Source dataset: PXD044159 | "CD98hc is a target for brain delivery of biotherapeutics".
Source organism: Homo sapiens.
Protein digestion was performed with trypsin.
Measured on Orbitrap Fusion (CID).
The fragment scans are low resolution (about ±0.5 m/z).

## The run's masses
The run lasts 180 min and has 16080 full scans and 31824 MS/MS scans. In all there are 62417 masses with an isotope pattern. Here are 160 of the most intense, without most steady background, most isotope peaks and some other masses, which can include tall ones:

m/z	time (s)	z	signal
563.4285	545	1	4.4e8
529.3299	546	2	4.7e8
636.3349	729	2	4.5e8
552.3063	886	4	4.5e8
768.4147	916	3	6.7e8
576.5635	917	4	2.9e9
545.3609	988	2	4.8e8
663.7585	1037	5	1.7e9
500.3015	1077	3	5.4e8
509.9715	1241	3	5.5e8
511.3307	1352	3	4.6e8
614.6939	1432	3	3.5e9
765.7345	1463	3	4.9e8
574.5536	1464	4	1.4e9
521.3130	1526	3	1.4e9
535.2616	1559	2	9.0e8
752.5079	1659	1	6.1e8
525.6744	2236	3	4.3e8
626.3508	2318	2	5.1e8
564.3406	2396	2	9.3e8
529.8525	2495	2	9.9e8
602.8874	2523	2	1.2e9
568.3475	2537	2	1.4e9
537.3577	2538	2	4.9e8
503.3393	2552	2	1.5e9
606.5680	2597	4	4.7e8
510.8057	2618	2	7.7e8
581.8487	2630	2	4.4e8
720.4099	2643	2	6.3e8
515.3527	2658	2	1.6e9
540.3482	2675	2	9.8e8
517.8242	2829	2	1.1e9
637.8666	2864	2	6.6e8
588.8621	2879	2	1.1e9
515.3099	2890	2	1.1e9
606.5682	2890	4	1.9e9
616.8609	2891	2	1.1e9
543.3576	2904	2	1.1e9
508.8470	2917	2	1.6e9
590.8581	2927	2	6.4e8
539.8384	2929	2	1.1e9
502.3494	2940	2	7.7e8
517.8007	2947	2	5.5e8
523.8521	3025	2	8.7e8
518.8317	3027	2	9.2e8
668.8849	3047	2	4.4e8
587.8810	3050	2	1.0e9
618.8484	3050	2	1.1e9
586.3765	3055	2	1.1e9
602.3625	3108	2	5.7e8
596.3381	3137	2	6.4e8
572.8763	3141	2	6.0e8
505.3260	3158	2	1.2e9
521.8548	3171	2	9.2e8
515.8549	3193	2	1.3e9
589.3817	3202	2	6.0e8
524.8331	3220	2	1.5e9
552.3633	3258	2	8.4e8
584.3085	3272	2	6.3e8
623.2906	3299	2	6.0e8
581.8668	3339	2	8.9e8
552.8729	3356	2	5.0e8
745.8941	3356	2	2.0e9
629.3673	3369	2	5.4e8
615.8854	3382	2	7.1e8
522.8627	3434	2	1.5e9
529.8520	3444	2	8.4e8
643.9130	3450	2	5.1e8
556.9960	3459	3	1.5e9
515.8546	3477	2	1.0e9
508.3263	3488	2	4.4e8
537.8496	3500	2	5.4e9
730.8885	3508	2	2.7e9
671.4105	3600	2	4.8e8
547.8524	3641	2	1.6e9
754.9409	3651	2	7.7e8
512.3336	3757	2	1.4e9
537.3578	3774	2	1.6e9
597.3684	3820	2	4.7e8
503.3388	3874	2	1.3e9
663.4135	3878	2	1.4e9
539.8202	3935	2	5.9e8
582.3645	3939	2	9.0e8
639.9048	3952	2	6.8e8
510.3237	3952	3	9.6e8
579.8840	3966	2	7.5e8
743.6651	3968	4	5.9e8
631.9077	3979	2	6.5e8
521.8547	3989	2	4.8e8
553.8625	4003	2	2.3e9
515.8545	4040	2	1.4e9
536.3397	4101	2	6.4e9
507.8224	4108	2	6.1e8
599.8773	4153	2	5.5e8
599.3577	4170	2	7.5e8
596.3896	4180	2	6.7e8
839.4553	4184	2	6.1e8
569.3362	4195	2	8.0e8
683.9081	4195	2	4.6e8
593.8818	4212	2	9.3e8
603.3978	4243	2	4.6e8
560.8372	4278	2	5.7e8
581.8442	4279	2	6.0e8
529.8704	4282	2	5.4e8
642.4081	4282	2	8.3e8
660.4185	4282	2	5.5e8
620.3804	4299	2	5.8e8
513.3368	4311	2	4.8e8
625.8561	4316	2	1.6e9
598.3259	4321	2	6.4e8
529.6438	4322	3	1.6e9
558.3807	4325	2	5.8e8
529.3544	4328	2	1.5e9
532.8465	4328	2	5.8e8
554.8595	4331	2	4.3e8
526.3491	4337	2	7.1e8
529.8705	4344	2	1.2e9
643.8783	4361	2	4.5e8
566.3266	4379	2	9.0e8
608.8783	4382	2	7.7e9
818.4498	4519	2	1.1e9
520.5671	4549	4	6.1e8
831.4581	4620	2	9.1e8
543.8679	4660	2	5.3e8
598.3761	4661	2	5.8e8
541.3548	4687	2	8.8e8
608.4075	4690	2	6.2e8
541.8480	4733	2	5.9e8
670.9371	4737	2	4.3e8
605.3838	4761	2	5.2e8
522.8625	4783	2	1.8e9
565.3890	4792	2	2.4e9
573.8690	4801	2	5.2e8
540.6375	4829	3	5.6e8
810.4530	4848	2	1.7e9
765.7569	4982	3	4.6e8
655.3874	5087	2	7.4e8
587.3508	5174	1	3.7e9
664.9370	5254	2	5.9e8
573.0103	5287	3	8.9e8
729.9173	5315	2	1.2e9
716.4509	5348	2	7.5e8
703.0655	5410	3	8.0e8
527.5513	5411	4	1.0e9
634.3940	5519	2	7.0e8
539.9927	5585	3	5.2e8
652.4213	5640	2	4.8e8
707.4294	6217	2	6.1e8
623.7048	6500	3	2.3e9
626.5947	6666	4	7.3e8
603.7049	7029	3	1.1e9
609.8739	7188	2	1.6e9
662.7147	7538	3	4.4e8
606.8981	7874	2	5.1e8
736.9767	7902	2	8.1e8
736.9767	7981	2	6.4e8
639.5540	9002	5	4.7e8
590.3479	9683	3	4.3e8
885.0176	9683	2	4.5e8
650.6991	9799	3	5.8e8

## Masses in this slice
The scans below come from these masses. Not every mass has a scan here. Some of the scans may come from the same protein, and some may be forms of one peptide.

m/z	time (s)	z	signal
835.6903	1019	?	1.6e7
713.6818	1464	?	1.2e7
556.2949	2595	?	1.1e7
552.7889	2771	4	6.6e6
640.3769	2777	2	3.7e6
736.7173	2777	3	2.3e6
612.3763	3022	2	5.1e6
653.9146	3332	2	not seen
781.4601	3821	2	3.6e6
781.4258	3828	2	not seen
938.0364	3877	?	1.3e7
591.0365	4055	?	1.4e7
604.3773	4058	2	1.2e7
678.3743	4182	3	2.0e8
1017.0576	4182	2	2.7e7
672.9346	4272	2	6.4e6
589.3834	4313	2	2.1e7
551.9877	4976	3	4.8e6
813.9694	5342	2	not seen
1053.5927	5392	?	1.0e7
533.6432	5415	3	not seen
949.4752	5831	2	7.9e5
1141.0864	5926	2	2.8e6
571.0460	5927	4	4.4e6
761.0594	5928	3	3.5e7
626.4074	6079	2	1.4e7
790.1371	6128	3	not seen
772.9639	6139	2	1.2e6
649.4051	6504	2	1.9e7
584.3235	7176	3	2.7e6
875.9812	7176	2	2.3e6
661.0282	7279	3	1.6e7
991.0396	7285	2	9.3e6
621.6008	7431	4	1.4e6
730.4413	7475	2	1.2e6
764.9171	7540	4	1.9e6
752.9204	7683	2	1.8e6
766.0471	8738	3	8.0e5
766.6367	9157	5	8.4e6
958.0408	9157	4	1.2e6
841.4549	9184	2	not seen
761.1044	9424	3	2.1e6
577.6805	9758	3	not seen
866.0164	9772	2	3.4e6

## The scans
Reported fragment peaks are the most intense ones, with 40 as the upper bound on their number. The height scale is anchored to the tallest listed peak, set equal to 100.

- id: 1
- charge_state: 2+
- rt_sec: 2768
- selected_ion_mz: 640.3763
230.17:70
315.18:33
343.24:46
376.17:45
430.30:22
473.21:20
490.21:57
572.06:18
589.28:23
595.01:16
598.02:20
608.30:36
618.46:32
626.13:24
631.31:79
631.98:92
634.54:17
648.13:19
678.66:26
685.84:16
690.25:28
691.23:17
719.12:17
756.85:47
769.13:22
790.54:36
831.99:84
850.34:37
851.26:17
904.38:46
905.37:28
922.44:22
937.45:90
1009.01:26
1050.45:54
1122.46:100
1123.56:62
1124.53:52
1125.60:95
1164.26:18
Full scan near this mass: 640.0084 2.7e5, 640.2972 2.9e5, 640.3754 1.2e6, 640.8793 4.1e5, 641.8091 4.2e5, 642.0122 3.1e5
Peak annotations: 376.17: y1; 490.21: y2; 589.28: y3; 690.25: y4; 850.34: y5; 937.45: y6; 343.24: b1; 430.30: b2; 904.38: b6; 473.21: y2-NH3; 315.18: a1; 631.31: precursor-H2O 2+; 851.26: y5 iso1; 905.37: b6 iso1
Rank 1: (+229.16)-LSC(+57.02)TVNK(+229.16), probability 99%

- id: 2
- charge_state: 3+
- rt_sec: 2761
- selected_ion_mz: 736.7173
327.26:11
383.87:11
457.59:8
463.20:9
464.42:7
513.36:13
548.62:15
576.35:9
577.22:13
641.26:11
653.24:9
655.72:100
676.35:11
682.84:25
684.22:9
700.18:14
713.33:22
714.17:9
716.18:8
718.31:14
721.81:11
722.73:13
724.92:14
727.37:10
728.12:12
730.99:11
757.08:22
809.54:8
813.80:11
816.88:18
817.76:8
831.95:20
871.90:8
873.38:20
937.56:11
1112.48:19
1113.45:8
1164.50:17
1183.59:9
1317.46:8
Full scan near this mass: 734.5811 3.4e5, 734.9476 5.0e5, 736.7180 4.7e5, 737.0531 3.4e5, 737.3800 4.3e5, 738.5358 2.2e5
Peak annotations: 463.20: y3; 576.35: y4; 713.33: y5; 1112.48: y9; 1183.59: y10; 721.81: y12 2+; 653.24: b4; 327.26: b4 2+; 383.87: b5 2+; 577.22: b9 2+; 641.26: b10 2+; 816.88: b13 2+; 873.38: b14 2+; 937.56: b15 2+; 809.54: y6-NH3; 682.84: b11-H2O 2+; 513.36: b7 2+ or y13-H2O 3+; 548.62: b8 2+ or y9-NH3 2+; 730.99: precursor-H2O 3+; 714.17: y5 iso1; 1113.45: y9 iso1
Rank 1: (+229.16)-GTQHIMQAGQTLHLQC(+57.02)R, probability 99%

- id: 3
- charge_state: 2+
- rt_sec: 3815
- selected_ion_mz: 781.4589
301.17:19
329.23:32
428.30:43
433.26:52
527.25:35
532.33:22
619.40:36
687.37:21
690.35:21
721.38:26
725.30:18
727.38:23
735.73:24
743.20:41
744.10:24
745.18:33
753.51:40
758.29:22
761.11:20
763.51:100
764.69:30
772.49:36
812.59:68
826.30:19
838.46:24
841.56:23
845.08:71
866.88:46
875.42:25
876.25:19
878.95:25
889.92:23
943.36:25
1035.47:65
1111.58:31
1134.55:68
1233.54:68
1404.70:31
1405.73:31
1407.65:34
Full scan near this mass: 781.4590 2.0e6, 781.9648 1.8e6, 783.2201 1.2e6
Peak annotations: 433.26: y2; 532.33: y3; 619.40: y4; 690.35: y5; 875.42: y7; 1035.47: y8; 1134.55: y9; 1233.54: y10; 329.23: b1; 428.30: b2; 527.25: b3; 687.37: b4; 943.36: b7; 1111.58: b9-H2O; 301.17: a1; 772.49: precursor-H2O 2+
Rank 1: (+229.16)-VVVC(+57.02)GQASVGK(+229.16), probability 99%

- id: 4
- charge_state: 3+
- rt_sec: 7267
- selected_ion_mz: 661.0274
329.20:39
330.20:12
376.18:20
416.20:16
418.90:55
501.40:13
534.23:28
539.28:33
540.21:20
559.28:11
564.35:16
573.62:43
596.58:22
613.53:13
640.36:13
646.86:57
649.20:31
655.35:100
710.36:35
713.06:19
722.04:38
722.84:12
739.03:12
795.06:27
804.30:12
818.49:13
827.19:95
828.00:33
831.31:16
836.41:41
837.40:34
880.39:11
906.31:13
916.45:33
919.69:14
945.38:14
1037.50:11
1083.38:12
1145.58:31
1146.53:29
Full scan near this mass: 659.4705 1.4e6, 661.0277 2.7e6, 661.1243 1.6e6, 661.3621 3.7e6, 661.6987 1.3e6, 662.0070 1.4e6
Peak annotations: 329.20: y3; 539.28: y5; 836.41: y8; 418.90: y8 2+; 1037.50: y11; 831.31: b5; 416.20: b5 2+; 501.40: b7 2+; 1145.58: b9; 573.62: b9 2+; 722.04: b12 2+; 827.19: b14 2+; 564.35: b9-H2O 2+; 713.06: b12-H2O 2+; 655.35: precursor-H2O 3+
Rank 1: (+229.16)-LSWSQLGGSPAEPIPGR, probability 90%

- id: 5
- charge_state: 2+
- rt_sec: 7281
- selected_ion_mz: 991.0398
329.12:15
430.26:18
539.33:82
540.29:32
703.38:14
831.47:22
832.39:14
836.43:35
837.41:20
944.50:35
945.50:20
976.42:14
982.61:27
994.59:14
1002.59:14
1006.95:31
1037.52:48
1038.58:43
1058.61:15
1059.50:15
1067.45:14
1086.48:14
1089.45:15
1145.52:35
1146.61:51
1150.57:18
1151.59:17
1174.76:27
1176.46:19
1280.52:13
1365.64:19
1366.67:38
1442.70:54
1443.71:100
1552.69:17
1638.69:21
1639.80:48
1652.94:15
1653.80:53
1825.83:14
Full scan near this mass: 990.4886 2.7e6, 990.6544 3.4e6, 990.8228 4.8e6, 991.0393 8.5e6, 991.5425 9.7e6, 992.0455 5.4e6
The same neutral mass as scan 4, at another charge and at about the same time. Shared peaks include scan 4's b5, b9, y3, y5, y8 and y11.
Peak annotations: 329.12: y3; 539.33: y5; 836.43: y8; 1037.52: y11; 1150.57: y12; 1365.64: y14; 1638.69: y16; 430.26: b2; 703.38: b4; 831.47: b5; 944.50: b6; 1058.61: b8; 1145.52: b9; 1442.70: b12; 1652.94: b14; 540.29: y5 iso1; 832.39: b5 iso1; 837.41: y8 iso1; 945.50: b6 iso1; 1151.59: y12 iso1
Rank 1: (+229.16)-LSWSQLGGSPAEPIPGR, probability 99%

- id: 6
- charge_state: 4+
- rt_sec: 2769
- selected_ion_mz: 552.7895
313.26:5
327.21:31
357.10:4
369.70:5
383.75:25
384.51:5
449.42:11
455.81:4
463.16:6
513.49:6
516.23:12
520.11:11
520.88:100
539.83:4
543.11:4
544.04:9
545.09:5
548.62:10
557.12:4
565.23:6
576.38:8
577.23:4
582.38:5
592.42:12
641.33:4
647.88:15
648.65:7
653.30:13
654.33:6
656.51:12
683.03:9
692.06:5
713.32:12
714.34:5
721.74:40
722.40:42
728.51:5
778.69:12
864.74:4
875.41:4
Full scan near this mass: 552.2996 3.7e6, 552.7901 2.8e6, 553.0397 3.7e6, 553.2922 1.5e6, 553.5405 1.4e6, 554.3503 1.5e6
The same neutral mass as scan 2, in a different charge state and at about the same time. Recurring here: that scan's b4, b4 2+, b5 2+, y3, y4, y5 and y12 2+.
Peak annotations: 463.16: y3; 576.38: y4; 713.32: y5; 357.10: y5 2+; 592.42: y10 2+; 656.51: y11 2+; 721.74: y12 2+; 778.69: y13 2+; 516.23: b3; 653.30: b4; 327.21: b4 2+; 383.75: b5 2+; 449.42: b6 2+; 692.06: b11 2+; 683.03: b11-H2O 2+; 654.33: b4 iso1; 714.34: y5 iso1
Rank 1: (+229.16)-GTQHIMQAGQTLHLQC(+57.02)R, probability 99%

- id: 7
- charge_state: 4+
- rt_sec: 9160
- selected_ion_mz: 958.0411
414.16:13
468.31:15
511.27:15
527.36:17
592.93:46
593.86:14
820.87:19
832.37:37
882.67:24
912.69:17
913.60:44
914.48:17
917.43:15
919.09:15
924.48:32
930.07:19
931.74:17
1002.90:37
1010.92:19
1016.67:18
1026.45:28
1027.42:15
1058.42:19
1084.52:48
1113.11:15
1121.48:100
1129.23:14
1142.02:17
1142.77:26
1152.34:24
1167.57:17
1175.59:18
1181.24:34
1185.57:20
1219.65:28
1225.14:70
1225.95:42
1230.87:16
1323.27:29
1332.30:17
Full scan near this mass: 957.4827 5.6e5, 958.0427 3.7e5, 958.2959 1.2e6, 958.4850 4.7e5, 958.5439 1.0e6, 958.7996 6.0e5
Peak annotations: 468.31: y4; 924.48: y6; 592.93: y8 2+; 832.37: y12 2+; 1002.90: y15 2+; 1181.24: y16 2+; 1230.87: y17 2+; 820.87: y17 3+; 414.16: b2; 527.36: b3; 1167.57: b8; 913.60: b12 2+; 1026.45: b14 2+; 1084.52: b15 2+; 1121.48: b23 3+
Rank 1: (+229.16)-IAILHENFTTVK(+229.16)PEDAYEDFIVK(+229.16)PPVR, probability 99%

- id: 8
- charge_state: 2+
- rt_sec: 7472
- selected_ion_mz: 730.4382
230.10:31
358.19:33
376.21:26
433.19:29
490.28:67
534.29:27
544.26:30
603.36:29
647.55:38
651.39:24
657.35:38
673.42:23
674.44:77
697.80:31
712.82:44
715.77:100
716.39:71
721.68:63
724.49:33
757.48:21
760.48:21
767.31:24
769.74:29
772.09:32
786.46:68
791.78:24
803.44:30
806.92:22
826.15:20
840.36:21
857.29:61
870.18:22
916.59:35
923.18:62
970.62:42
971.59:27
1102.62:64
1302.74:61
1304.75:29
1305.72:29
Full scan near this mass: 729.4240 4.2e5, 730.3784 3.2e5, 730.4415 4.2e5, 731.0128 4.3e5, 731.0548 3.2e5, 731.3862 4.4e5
Peak annotations: 376.21: y1; 433.19: y2; 490.28: y3; 603.36: y4; 674.44: y5; 803.44: y6; 916.59: y7; 1102.62: y8; 358.19: b1; 544.26: b2; 657.35: b3; 786.46: b4; 970.62: b6; 840.36: b5-NH3; 721.68: precursor-H2O 2+; 971.59: b6 iso1
Rank 1: (+229.16)-QWLEALGGK(+229.16), probability 99%

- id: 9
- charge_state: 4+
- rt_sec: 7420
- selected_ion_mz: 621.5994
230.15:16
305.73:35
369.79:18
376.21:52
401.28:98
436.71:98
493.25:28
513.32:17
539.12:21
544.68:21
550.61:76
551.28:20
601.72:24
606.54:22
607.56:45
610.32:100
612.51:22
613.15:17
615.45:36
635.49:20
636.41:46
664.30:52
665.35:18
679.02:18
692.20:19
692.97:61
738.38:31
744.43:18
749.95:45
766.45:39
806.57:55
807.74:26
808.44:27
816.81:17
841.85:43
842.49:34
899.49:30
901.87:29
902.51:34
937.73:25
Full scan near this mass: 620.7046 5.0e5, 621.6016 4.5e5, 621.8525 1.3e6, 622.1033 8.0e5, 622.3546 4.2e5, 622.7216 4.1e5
Peak annotations: 376.21: y1; 513.32: y2; 610.32: y3; 305.73: y3 2+; 738.38: y5; 369.79: y5 2+; 635.49: y10 2+; 692.20: y11 2+; 749.95: y12 2+; 806.57: y13 2+; 841.85: y14 2+; 551.28: b3; 664.30: b4; 401.28: b5 2+; 436.71: b6 2+; 493.25: b7 2+; 636.41: b10 2+; 766.45: b12 2+; 816.81: b13 2+; 937.73: b16 2+; 550.61: b8 2+ or y8 2+; 665.35: b4 iso1
Rank 1: (+229.16)-GTYIHALDNGLFTLGAPHK(+229.16), probability 99%

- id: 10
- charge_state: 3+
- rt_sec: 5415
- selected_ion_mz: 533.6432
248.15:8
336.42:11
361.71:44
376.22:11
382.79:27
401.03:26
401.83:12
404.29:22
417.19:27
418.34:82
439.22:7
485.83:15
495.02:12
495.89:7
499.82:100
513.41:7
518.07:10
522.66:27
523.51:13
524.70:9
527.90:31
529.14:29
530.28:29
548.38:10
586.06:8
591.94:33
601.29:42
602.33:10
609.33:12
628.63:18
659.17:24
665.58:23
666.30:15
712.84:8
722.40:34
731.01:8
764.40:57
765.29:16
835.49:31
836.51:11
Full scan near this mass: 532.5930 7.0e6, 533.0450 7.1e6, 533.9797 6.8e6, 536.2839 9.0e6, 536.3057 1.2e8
Peak annotations: 417.19: y3; 530.28: y4; 601.29: y5; 764.40: y6; 382.79: y6 2+; 439.22: y7 2+; 609.33: b3; 722.40: b4; 361.71: b4 2+; 835.49: b5; 418.34: b5 2+; 499.82: b6 2+; 591.94: b8 2+; 712.84: b10 2+; 527.90: precursor-H2O 3+; 602.33: y5 iso1; 765.29: y6 iso1; 836.51: b5 iso1
Rank 1: (+229.16)-HLEIIYAINQR, probability 99%

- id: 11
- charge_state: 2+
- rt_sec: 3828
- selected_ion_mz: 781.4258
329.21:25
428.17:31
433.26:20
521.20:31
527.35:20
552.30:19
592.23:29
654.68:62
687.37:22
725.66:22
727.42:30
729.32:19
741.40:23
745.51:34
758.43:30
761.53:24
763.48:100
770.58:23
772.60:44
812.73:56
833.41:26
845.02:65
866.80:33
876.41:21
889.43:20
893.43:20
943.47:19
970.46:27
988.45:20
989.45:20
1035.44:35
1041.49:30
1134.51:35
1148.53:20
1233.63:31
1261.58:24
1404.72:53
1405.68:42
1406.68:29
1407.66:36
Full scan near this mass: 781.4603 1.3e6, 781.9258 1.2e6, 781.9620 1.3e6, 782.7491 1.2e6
Peak annotations: 833.41: y7; 970.46: y8; 1041.49: y9; 1261.58: y11; 521.20: b3; 592.23: b4; 729.32: b5; 876.41: b6; 989.45: b7; 552.30: b8 2+; 772.60: precursor-H2O 2+
Rank 1: (+229.16)-AGYAHFLNVQGR, probability 99%

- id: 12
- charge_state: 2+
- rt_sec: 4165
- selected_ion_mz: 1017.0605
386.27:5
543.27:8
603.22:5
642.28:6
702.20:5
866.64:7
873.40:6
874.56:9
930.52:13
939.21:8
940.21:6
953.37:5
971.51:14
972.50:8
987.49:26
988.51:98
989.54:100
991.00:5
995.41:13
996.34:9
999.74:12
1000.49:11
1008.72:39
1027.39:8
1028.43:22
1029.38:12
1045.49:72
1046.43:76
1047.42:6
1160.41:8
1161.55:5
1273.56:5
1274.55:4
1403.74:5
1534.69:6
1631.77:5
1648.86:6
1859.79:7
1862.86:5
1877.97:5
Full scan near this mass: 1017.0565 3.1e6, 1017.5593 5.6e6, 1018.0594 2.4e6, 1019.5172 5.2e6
Peak annotations: 603.22: y6; 702.20: y7; 1045.49: y10; 1160.41: y11; 1273.56: y12; 386.27: b1; 873.40: b5; 988.51: b6; 1027.39: y10-H2O; 1028.43: y10-NH3; 971.51: b6-NH3; 1631.77: a13; 972.50: b6-NH3 iso1; 1029.38: y10-NH3 iso1; 1161.55: y11 iso1; 1274.55: y12 iso1
Rank 1: (+229.16)-RNFILDQTNVSAAAQR, probability 90%

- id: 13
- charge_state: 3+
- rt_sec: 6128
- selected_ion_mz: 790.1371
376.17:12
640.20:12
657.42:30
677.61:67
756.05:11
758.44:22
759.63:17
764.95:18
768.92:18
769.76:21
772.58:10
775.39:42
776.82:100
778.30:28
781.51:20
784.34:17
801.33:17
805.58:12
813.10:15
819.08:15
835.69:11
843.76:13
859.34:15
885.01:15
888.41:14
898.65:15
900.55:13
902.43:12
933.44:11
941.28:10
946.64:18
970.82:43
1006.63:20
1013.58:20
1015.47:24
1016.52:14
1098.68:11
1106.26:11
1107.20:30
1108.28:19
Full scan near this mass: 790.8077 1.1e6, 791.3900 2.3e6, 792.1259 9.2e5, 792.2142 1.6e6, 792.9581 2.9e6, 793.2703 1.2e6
Peak annotations: 376.17: y1; 1013.58: y7; 677.61: y10 2+; 898.65: y14 2+; 900.55: b6; 1015.47: b7; 772.58: b12 2+; 657.42: b4-NH3; 784.34: precursor-H2O 3+; 1016.52: b7 iso1
Rank 1: (+229.16)-QTNTIIDVQISTPRPVK(+229.16), probability 90%

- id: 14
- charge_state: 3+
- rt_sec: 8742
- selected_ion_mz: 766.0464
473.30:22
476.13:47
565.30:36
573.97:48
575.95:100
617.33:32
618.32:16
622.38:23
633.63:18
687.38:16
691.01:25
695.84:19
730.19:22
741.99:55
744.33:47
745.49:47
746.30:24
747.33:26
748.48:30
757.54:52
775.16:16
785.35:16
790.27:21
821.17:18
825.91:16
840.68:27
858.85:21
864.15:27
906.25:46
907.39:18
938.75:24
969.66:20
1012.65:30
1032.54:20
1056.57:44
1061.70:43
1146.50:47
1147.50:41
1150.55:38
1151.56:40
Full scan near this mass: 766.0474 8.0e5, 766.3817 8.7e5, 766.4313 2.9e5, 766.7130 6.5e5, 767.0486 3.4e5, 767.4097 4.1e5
Peak annotations: 617.33: y5; 906.25: y7; 1150.55: y9; 575.95: y9 2+; 744.33: b4; 1032.54: b6; 1146.50: b7; 622.38: b8 2+; 695.84: b9 2+; 840.68: b11 2+; 938.75: b13 2+; 1061.70: b15 2+; 618.32: y5 iso1; 907.39: y7 iso1; 1147.50: b7 iso1
Rank 1: (+229.16)-LC(+57.02)QIC(+57.02)QNPFC(+57.02)EPVFVR, probability 90%

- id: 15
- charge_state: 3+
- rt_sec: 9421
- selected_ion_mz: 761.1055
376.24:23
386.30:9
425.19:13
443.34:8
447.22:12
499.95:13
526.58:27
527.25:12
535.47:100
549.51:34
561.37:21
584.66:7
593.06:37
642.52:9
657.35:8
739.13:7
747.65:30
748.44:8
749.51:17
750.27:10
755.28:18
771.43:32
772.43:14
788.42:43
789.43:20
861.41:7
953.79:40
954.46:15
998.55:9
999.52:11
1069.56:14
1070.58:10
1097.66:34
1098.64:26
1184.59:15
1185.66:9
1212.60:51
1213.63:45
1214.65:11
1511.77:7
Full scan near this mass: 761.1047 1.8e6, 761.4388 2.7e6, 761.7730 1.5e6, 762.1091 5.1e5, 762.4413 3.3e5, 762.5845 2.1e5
Peak annotations: 376.24: y1; 447.22: y2; 561.37: y3; 771.43: y5; 386.30: y5 2+; 1069.56: y8; 535.47: y8 2+; 1184.59: y9; 593.06: y9 2+; 642.52: y10 2+; 747.65: y12 2+; 788.42: b5; 998.55: b7; 499.95: b7 2+; 1097.66: b8; 549.51: b8 2+; 1212.60: b9; 861.41: b14 2+; 953.79: b16 2+; 954.46: y7-H2O; 739.13: y12-NH3 2+; 443.34: a2 or b6 2+; 755.28: precursor-H2O 3+; 772.43: y5 iso1; 789.43: b5 iso1; 1070.58: y8 iso1; 1098.64: b8 iso1; 1185.66: y9 iso1; 1213.63: b9 iso1
Rank 1: (+229.16)-LQSVMPLVDPNSPINAK(+229.16), probability 99%

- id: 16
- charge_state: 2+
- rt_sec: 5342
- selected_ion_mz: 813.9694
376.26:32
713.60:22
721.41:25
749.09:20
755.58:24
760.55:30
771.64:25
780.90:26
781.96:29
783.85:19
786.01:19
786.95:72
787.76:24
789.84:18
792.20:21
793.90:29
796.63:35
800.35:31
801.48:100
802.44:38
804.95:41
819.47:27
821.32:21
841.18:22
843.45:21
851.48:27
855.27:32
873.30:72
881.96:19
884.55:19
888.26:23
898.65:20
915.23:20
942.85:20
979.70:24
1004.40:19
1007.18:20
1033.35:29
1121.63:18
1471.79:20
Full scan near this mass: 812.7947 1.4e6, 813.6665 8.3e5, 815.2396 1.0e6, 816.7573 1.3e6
Peak annotations: 376.26: y1; 819.47: y5; 721.41: b4; 1033.35: b7; 804.95: precursor-H2O 2+
Rank 1: (+229.16)-IQSYSPQAFK(+229.16), probability 90%

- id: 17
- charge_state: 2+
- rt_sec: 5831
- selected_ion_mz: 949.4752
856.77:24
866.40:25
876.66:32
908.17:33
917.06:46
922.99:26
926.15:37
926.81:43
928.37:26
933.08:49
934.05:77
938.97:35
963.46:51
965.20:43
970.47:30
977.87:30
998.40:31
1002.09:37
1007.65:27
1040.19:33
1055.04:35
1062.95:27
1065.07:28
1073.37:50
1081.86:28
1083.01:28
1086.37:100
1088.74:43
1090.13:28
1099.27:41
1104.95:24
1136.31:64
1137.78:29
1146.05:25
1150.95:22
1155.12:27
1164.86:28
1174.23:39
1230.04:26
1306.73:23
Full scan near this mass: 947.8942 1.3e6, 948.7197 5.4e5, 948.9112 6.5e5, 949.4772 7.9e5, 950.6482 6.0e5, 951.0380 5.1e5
Peak annotations: none
Rank 1: no peptide assigned

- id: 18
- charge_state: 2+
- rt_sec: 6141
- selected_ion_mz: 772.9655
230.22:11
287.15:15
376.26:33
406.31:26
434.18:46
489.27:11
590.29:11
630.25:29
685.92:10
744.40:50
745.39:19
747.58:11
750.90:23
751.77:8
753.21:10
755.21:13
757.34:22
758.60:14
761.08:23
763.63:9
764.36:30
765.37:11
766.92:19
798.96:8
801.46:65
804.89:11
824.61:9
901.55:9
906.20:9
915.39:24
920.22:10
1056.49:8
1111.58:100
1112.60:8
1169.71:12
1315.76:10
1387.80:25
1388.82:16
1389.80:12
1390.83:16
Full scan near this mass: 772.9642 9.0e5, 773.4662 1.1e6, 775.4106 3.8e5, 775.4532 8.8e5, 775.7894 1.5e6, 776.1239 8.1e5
Peak annotations: 376.26: y1; 489.27: y2; 590.29: y3; 801.46: y5; 915.39: y6; 1111.58: y8; 287.15: b1; 434.18: b2; 630.25: b4; 744.40: b5; 1056.49: b8; 1169.71: b9; 406.31: a2; 764.36: precursor-H2O 2+; 745.39: b5 iso1; 1112.60: y8 iso1
Rank 1: (+229.16)-GFPVNPNTLK(+229.16), probability 99%

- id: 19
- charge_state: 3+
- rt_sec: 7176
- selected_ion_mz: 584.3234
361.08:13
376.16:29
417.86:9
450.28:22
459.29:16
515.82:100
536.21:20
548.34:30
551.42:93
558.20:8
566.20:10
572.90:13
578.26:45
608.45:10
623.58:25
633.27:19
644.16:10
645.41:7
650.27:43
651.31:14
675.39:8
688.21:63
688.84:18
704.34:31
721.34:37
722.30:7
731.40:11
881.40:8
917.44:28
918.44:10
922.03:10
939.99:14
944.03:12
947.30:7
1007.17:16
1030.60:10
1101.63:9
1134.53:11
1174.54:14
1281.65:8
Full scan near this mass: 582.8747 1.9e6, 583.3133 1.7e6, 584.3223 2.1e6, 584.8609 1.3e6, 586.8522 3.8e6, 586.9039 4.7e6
Peak annotations: 376.16: y1; 536.21: y2; 650.27: y3; 721.34: y4; 361.08: y4 2+; 417.86: y5 2+; 731.40: b5; 917.44: b6; 459.29: b6 2+; 1030.60: b7; 515.82: b7 2+; 1101.63: b8; 551.42: b8 2+; 608.45: b9 2+; 688.21: b10 2+; 633.27: y3-NH3; 704.34: y4-NH3; 450.28: b6-H2O 2+; 578.26: precursor-H2O 3+; 651.31: y3 iso1; 722.30: y4 iso1; 918.44: b6 iso1
Rank 1: (+229.16)-EATLSWLANC(+57.02)K(+229.16), probability 99%

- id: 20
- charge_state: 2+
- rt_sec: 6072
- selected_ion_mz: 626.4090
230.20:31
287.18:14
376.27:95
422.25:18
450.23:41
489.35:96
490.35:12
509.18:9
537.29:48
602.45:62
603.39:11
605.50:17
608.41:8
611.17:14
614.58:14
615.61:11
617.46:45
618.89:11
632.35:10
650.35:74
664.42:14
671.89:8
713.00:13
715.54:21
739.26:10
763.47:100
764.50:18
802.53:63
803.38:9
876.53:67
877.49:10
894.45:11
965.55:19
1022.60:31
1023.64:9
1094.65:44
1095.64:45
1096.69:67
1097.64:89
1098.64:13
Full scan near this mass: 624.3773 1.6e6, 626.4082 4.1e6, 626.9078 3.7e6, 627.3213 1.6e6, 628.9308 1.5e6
Peak annotations: 376.27: y1; 489.35: y2; 602.45: y3; 715.54: y4; 802.53: y5; 965.55: y6; 287.18: b1; 450.23: b2; 537.29: b3; 650.35: b4; 763.47: b5; 876.53: b6; 632.35: b4-H2O; 422.25: a2; 509.18: a3; 617.46: precursor-H2O 2+; 490.35: y2 iso1; 603.39: y3 iso1; 764.50: b5 iso1; 803.38: y5 iso1; 877.49: b6 iso1
Rank 1: (+229.16)-GYSLIIK(+229.16), probability 99%

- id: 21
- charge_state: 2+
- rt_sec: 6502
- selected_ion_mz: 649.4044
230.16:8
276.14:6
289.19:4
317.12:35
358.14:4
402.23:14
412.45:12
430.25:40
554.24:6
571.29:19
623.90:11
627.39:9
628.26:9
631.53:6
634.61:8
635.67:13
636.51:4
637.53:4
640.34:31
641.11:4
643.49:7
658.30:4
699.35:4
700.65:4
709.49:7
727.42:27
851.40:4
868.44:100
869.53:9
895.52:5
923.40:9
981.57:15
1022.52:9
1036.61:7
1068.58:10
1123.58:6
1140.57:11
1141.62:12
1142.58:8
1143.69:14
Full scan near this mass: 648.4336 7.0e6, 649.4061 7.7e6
Peak annotations: 571.29: y5; 868.44: y8; 981.57: y9; 317.12: b1; 430.25: b2; 727.42: b5; 923.40: b7; 1036.61: b8; 1123.58: b9; 358.14: y3-NH3; 554.24: y5-NH3; 851.40: y8-NH3; 709.49: b5-H2O; 289.19: a1; 402.23: a2; 699.35: a5; 895.52: a7; 640.34: precursor-H2O 2+; 869.53: y8 iso1
Rank 1: (+229.16)-SLPTVPVLSR, probability 99%

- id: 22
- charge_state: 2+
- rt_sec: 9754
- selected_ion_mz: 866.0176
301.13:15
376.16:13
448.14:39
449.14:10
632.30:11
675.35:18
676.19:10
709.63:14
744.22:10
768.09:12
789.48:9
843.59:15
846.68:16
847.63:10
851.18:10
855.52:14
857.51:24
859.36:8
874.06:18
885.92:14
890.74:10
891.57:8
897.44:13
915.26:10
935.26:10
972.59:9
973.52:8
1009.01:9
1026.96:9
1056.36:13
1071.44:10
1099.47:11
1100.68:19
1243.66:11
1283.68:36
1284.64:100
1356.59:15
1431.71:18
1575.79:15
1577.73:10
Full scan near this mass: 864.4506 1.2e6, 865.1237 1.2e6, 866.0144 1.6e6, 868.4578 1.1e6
Peak annotations: 376.16: y1; 675.35: y3; 1099.47: y7; 1283.68: y9; 301.13: b1; 448.14: b2; 632.30: b4; 1056.36: b8; 855.52: y5-H2O; 449.14: b2 iso1; 676.19: y3 iso1
Rank 1: (+229.16)-AFPSPEVVWLK(+229.16), probability 98%

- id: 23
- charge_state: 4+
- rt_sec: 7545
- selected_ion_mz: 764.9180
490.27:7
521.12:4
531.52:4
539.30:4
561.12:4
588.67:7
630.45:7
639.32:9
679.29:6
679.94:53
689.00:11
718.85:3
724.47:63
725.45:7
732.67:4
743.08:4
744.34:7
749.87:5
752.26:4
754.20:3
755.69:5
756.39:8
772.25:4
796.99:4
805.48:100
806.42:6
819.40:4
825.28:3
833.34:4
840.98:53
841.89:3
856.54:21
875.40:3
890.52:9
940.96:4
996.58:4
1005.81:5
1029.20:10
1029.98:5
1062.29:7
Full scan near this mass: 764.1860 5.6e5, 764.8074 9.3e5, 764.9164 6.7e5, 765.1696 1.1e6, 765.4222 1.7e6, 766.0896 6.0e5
Peak annotations: 490.27: y3; 679.94: y11 2+; 805.48: y14 2+; 840.98: y15 2+; 890.52: y16 2+; 940.96: y17 2+; 639.32: b11 2+; 689.00: b12 2+; 724.47: b13 2+
Rank 1: (+229.16)-SSGPTSLFAVTVAPPGARQGQQQ(+0.98)AGGK(+229.16), probability 25% or (+229.16)-SSGPTSLFAVTVAPPGARQ(+0.98)GQQQAGGK(+229.16), probability 20% or (+229.16)-SSGPTSLFAVTVAPPGARQGQQ(+0.98)QAGGK(+229.16), probability 20% or (+229.16)-SSGPTSLFAVTVAPPGARQGQ(+0.98)QQAGGK(+229.16), probability 15%

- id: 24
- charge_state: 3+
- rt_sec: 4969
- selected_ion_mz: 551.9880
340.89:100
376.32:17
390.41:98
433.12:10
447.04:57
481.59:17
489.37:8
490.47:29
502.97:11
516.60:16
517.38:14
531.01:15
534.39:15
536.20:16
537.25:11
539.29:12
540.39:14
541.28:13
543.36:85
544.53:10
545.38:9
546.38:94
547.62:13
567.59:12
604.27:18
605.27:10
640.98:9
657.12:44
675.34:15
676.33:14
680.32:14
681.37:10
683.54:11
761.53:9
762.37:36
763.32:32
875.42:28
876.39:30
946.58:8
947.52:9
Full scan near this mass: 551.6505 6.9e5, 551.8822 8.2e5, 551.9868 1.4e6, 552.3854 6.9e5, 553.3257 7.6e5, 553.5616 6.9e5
Peak annotations: 604.27: y5; 675.34: y6; 762.37: y7; 875.42: y8; 543.36: b3; 680.32: b4; 340.89: b4 2+; 390.41: b5 2+; 447.04: b6 2+; 490.47: b7 2+; 761.53: b5-H2O; 544.53: b3 iso1
Rank 1: (+229.16)-LSLHVLSATQAER, probability 99%

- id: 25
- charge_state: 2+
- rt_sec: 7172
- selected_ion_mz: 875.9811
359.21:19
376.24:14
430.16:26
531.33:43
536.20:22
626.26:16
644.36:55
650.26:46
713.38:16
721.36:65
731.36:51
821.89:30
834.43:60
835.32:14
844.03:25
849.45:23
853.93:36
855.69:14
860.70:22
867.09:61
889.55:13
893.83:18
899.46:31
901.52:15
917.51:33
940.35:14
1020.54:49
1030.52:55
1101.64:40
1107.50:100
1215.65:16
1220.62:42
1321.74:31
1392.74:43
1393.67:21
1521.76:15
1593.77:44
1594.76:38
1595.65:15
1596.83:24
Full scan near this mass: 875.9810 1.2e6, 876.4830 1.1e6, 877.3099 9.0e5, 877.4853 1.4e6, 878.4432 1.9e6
Same neutral mass as scan 19, in a different charge state and at about the same time. Shared peaks include scan 19's b5, b6, b7, b8, y1, y2, y3 and y4.
Peak annotations: 376.24: y1; 536.20: y2; 650.26: y3; 721.36: y4; 834.43: y5; 1020.54: y6; 1107.50: y7; 1220.62: y8; 1321.74: y9; 1392.74: y10; 359.21: b1; 430.16: b2; 531.33: b3; 644.36: b4; 731.36: b5; 917.51: b6; 1030.52: b7; 1101.64: b8; 1215.65: b9; 626.26: b4-H2O; 713.38: b5-H2O; 899.46: b6-H2O; 889.55: a6; 867.09: precursor-H2O 2+; 835.32: y5 iso1; 1393.67: y10 iso1
Rank 1: (+229.16)-EATLSWLANC(+57.02)K(+229.16), probability 99%

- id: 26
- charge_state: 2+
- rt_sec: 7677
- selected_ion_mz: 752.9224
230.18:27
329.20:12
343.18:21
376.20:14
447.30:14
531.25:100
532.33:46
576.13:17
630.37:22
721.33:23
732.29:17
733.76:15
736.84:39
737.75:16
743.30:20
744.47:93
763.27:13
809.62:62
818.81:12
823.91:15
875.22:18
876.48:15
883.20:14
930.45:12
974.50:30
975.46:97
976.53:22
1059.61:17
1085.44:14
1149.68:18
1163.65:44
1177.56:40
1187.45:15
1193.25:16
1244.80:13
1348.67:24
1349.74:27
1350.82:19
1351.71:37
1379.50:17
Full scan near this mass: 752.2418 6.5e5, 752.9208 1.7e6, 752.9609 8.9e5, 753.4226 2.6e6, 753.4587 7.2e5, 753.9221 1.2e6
Peak annotations: 576.13: y5; 875.22: y7; 974.50: y8; 329.20: b1; 531.25: b3; 630.37: b4; 743.30: b5; 532.33: b3 iso1
Rank 1: (+229.16)-VSDVIWNSLSR, probability 98%

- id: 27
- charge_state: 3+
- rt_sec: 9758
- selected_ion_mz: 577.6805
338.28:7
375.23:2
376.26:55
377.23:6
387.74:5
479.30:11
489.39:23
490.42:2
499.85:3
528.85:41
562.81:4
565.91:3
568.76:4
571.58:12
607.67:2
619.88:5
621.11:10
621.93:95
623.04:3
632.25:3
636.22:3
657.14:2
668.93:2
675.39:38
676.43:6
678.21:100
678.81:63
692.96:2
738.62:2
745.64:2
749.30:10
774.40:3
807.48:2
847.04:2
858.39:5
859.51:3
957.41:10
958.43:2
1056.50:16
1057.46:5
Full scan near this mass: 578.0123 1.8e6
The same neutral mass as scan 22, at another charge and at about the same time. The peaks in common include that scan's b4, b8, y1 and y3.
Peak annotations: 376.26: y1; 489.39: y2; 675.39: y3; 338.28: y3 2+; 774.40: y4; 387.74: y4 2+; 632.25: b4; 858.39: b6; 957.41: b7; 479.30: b7 2+; 1056.50: b8; 528.85: b8 2+; 621.93: b9 2+; 678.21: b10 2+; 571.58: precursor-H2O 3+; 377.23: y1 iso1; 490.42: y2 iso1; 676.43: y3 iso1; 859.51: b6 iso1; 958.43: b7 iso1; 1057.46: b8 iso1
Rank 1: (+229.16)-AFPSPEVVWLK(+229.16), probability 99%

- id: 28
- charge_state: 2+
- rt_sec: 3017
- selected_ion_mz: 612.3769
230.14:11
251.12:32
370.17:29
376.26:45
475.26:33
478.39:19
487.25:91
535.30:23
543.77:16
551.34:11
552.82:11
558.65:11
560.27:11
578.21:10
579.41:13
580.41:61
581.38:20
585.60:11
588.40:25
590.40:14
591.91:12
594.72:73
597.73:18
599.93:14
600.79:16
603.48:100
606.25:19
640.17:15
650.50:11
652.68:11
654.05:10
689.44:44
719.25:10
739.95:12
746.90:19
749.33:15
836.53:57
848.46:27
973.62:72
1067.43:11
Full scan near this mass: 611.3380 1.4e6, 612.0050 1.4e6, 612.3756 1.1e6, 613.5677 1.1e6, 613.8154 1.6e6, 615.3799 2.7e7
Peak annotations: 376.26: y1; 475.26: y2; 588.40: y3; 689.44: y4; 836.53: y5; 973.62: y6; 487.25: y6 2+; 543.77: y7 2+; 251.12: b2; 535.30: b4; 749.33: b6; 848.46: b7; 478.39: y6-H2O 2+; 370.17: b3-H2O; 603.48: precursor-H2O 2+
Rank 1: HLHFTLVK(+229.16), probability 99%

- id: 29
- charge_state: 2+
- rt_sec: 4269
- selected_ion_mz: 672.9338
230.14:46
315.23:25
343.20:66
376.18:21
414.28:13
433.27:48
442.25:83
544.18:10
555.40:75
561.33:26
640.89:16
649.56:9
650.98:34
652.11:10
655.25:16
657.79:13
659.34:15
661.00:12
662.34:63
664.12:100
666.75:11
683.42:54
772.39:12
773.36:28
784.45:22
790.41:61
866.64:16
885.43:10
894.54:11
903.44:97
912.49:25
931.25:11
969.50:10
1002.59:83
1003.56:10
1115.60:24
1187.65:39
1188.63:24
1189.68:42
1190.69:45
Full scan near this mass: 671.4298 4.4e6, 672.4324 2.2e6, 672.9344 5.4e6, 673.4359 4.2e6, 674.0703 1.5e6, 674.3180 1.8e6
Peak annotations: 376.18: y1; 433.27: y2; 561.33: y3; 662.34: y4; 790.41: y5; 903.44: y6; 1002.59: y7; 343.20: b1; 442.25: b2; 555.40: b3; 683.42: b4; 784.45: b5; 912.49: b6; 969.50: b7; 544.18: y3-NH3; 772.39: y5-H2O; 773.36: y5-NH3; 885.43: y6-H2O; 894.54: b6-H2O; 315.23: a1; 414.28: a2; 664.12: precursor-H2O 2+; 1003.56: y7 iso1
Rank 1: (+229.16)-LVIQTQGK(+229.16), probability 99%

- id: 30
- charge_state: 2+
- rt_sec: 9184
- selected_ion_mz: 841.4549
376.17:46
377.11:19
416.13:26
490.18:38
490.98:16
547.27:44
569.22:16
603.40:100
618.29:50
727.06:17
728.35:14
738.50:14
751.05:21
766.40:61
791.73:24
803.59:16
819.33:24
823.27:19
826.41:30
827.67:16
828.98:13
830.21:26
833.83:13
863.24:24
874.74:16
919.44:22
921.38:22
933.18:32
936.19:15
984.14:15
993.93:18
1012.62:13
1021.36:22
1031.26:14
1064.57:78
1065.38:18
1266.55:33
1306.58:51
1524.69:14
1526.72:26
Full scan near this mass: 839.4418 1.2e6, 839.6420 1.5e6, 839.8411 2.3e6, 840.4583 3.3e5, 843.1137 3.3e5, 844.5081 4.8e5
Peak annotations: 376.17: y1; 1064.57: y7; 1266.55: y9; 416.13: b1; 547.27: b2; 618.29: b3; 1306.58: b9; 826.41: b5-H2O; 1065.38: y7 iso1
Rank 1: (+229.16)-WMAPESIFDK(+229.16), probability 99%

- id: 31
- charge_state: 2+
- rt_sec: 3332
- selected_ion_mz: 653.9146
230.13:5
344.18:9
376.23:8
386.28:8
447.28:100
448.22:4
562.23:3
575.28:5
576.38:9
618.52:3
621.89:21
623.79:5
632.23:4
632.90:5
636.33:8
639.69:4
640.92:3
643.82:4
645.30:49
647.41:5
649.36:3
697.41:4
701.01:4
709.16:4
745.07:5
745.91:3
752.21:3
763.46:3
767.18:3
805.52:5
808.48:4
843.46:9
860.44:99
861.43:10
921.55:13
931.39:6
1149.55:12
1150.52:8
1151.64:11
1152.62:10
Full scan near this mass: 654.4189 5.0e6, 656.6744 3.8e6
Peak annotations: 376.23: y1; 447.28: y2; 562.23: y3; 709.16: y4; 808.48: y5; 921.55: y6; 386.28: b1; 860.44: b5; 931.39: b6; 843.46: b5-NH3; 645.30: precursor-H2O 2+; 448.22: y2 iso1; 861.43: b5 iso1
Rank 1: (+229.16)-RIVFDAK(+229.16), probability 99%

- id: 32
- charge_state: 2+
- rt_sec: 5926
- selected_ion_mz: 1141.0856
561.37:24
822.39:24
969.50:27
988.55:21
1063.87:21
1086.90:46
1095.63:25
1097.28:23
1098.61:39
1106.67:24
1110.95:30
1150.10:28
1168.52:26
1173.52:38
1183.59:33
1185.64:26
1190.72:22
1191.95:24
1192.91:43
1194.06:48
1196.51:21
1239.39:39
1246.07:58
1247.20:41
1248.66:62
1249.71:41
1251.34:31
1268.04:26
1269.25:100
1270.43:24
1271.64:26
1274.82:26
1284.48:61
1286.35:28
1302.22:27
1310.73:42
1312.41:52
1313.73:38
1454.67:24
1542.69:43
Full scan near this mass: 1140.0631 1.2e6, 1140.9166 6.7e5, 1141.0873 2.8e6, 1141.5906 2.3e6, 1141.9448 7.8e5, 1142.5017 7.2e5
Peak annotations: 561.37: y3; 822.39: y5; 969.50: y6; 1098.61: y7; 1542.69: y11; 1183.59: b8
Rank 1: (+229.16)-VLC(+57.02)HNC(+57.02)AVEFNFGQK(+229.16), probability 85%

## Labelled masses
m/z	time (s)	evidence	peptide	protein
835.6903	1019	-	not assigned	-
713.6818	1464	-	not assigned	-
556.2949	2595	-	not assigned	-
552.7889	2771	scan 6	(+229.16)-GTQHIMQAGQTLHLQC(+57.02)R	FLT1
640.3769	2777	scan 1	(+229.16)-LSC(+57.02)TVNK(+229.16)	FLT1
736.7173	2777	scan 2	(+229.16)-GTQHIMQAGQTLHLQC(+57.02)R	FLT1
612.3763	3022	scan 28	HLHFTLVK(+229.16)	PYGB (or a close relative)
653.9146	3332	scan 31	(+229.16)-RIVFDAK(+229.16)	TMX3
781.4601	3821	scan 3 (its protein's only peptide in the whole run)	(+229.16)-VVVC(+57.02)GQASVGK(+229.16)	NKIRAS2 (rests on one peptide)
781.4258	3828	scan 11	(+229.16)-AGYAHFLNVQGR	IBA57
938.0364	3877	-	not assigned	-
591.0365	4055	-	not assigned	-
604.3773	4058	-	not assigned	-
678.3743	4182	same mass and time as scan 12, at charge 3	(+229.16)-RNFILDQTNVSAAAQR	HNRNPU
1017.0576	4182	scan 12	(+229.16)-RNFILDQTNVSAAAQR	HNRNPU
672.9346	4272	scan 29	(+229.16)-LVIQTQGK(+229.16)	FRY
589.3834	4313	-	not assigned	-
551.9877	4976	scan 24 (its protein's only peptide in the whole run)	(+229.16)-LSLHVLSATQAER	SEMA3B (rests on one peptide)
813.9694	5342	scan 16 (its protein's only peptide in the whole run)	(+229.16)-IQSYSPQAFK(+229.16)	LATS1 (rests on one peptide)
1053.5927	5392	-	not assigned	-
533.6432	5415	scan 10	(+229.16)-HLEIIYAINQR	PYGB
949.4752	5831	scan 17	not assigned	-
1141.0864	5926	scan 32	(+229.16)-VLC(+57.02)HNC(+57.02)AVEFNFGQK(+229.16)	HNRNPU
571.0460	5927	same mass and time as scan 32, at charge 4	(+229.16)-VLC(+57.02)HNC(+57.02)AVEFNFGQK(+229.16)	HNRNPU
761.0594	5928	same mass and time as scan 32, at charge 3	(+229.16)-VLC(+57.02)HNC(+57.02)AVEFNFGQK(+229.16)	HNRNPU
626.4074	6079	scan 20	(+229.16)-GYSLIIK(+229.16)	FLT1
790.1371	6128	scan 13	(+229.16)-QTNTIIDVQISTPRPVK(+229.16)	FLT1
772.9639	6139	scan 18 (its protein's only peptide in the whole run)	(+229.16)-GFPVNPNTLK(+229.16)	PHLDB2 (rests on one peptide)
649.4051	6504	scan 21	(+229.16)-SLPTVPVLSR	BCAM
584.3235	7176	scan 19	(+229.16)-EATLSWLANC(+57.02)K(+229.16)	FRY
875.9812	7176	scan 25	(+229.16)-EATLSWLANC(+57.02)K(+229.16)	FRY
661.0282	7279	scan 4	(+229.16)-LSWSQLGGSPAEPIPGR	BCAM
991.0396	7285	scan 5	(+229.16)-LSWSQLGGSPAEPIPGR	BCAM
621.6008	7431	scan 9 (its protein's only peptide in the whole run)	(+229.16)-GTYIHALDNGLFTLGAPHK(+229.16)	FRG1 (rests on one peptide)
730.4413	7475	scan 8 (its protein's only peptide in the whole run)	(+229.16)-QWLEALGGK(+229.16)	ARHGAP10 (rests on one peptide)
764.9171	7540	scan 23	(+229.16)-SSGPTSLFAVTVAPPGARQGQQQ(+0.98)AGGK(+229.16) (site uncertain)	HNRNPU
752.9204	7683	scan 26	(+229.16)-VSDVIWNSLSR	MEN1
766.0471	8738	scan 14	(+229.16)-LC(+57.02)QIC(+57.02)QNPFC(+57.02)EPVFVR	TGFBRAP1
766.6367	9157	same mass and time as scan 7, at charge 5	(+229.16)-IAILHENFTTVK(+229.16)PEDAYEDFIVK(+229.16)PPVR	DYNC1LI2
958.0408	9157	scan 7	(+229.16)-IAILHENFTTVK(+229.16)PEDAYEDFIVK(+229.16)PPVR	DYNC1LI2
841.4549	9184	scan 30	(+229.16)-WMAPESIFDK(+229.16)	FLT1 (or a close relative)
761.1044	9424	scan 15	(+229.16)-LQSVMPLVDPNSPINAK(+229.16)	FRY
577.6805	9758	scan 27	(+229.16)-AFPSPEVVWLK(+229.16)	FLT1
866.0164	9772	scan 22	(+229.16)-AFPSPEVVWLK(+229.16)	FLT1

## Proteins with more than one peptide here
- Scans 1, 2, 6, 13, 20, 22, 27 and 30: 6 peptides of Vascular endothelial growth factor receptor 1 (FLT1, P17948). These scans cover residues 38-54, 225-241, 361-371, 387-393, 575-581 and 1065-1074 of its 1338 residues. 1 of the peptides could also come from a close relative.
- Scans 4, 5 and 21: 2 peptides of Basal cell adhesion molecule (BCAM, P50895). These scans cover residues 427-436 and 483-499 of its 628 residues.
- Scans 10 and 28: 2 peptides of Glycogen phosphorylase, brain form (PYGB, P11216). These scans cover residues 35-42 and 400-410 of its 843 residues. 1 of the peptides could also come from a close relative.
- Scans 12, 23 and 32: 3 peptides of Heterogeneous nuclear ribonucleoprotein U (HNRNPU, Q00839). These scans cover residues 187-213, 448-462 and 575-590 of its 825 residues.
- Scans 15, 19, 25 and 29: 3 peptides of Protein furry homolog (FRY, Q5TBA9). These scans cover residues 698-705, 884-900 and 2791-2801 of its 3013 residues.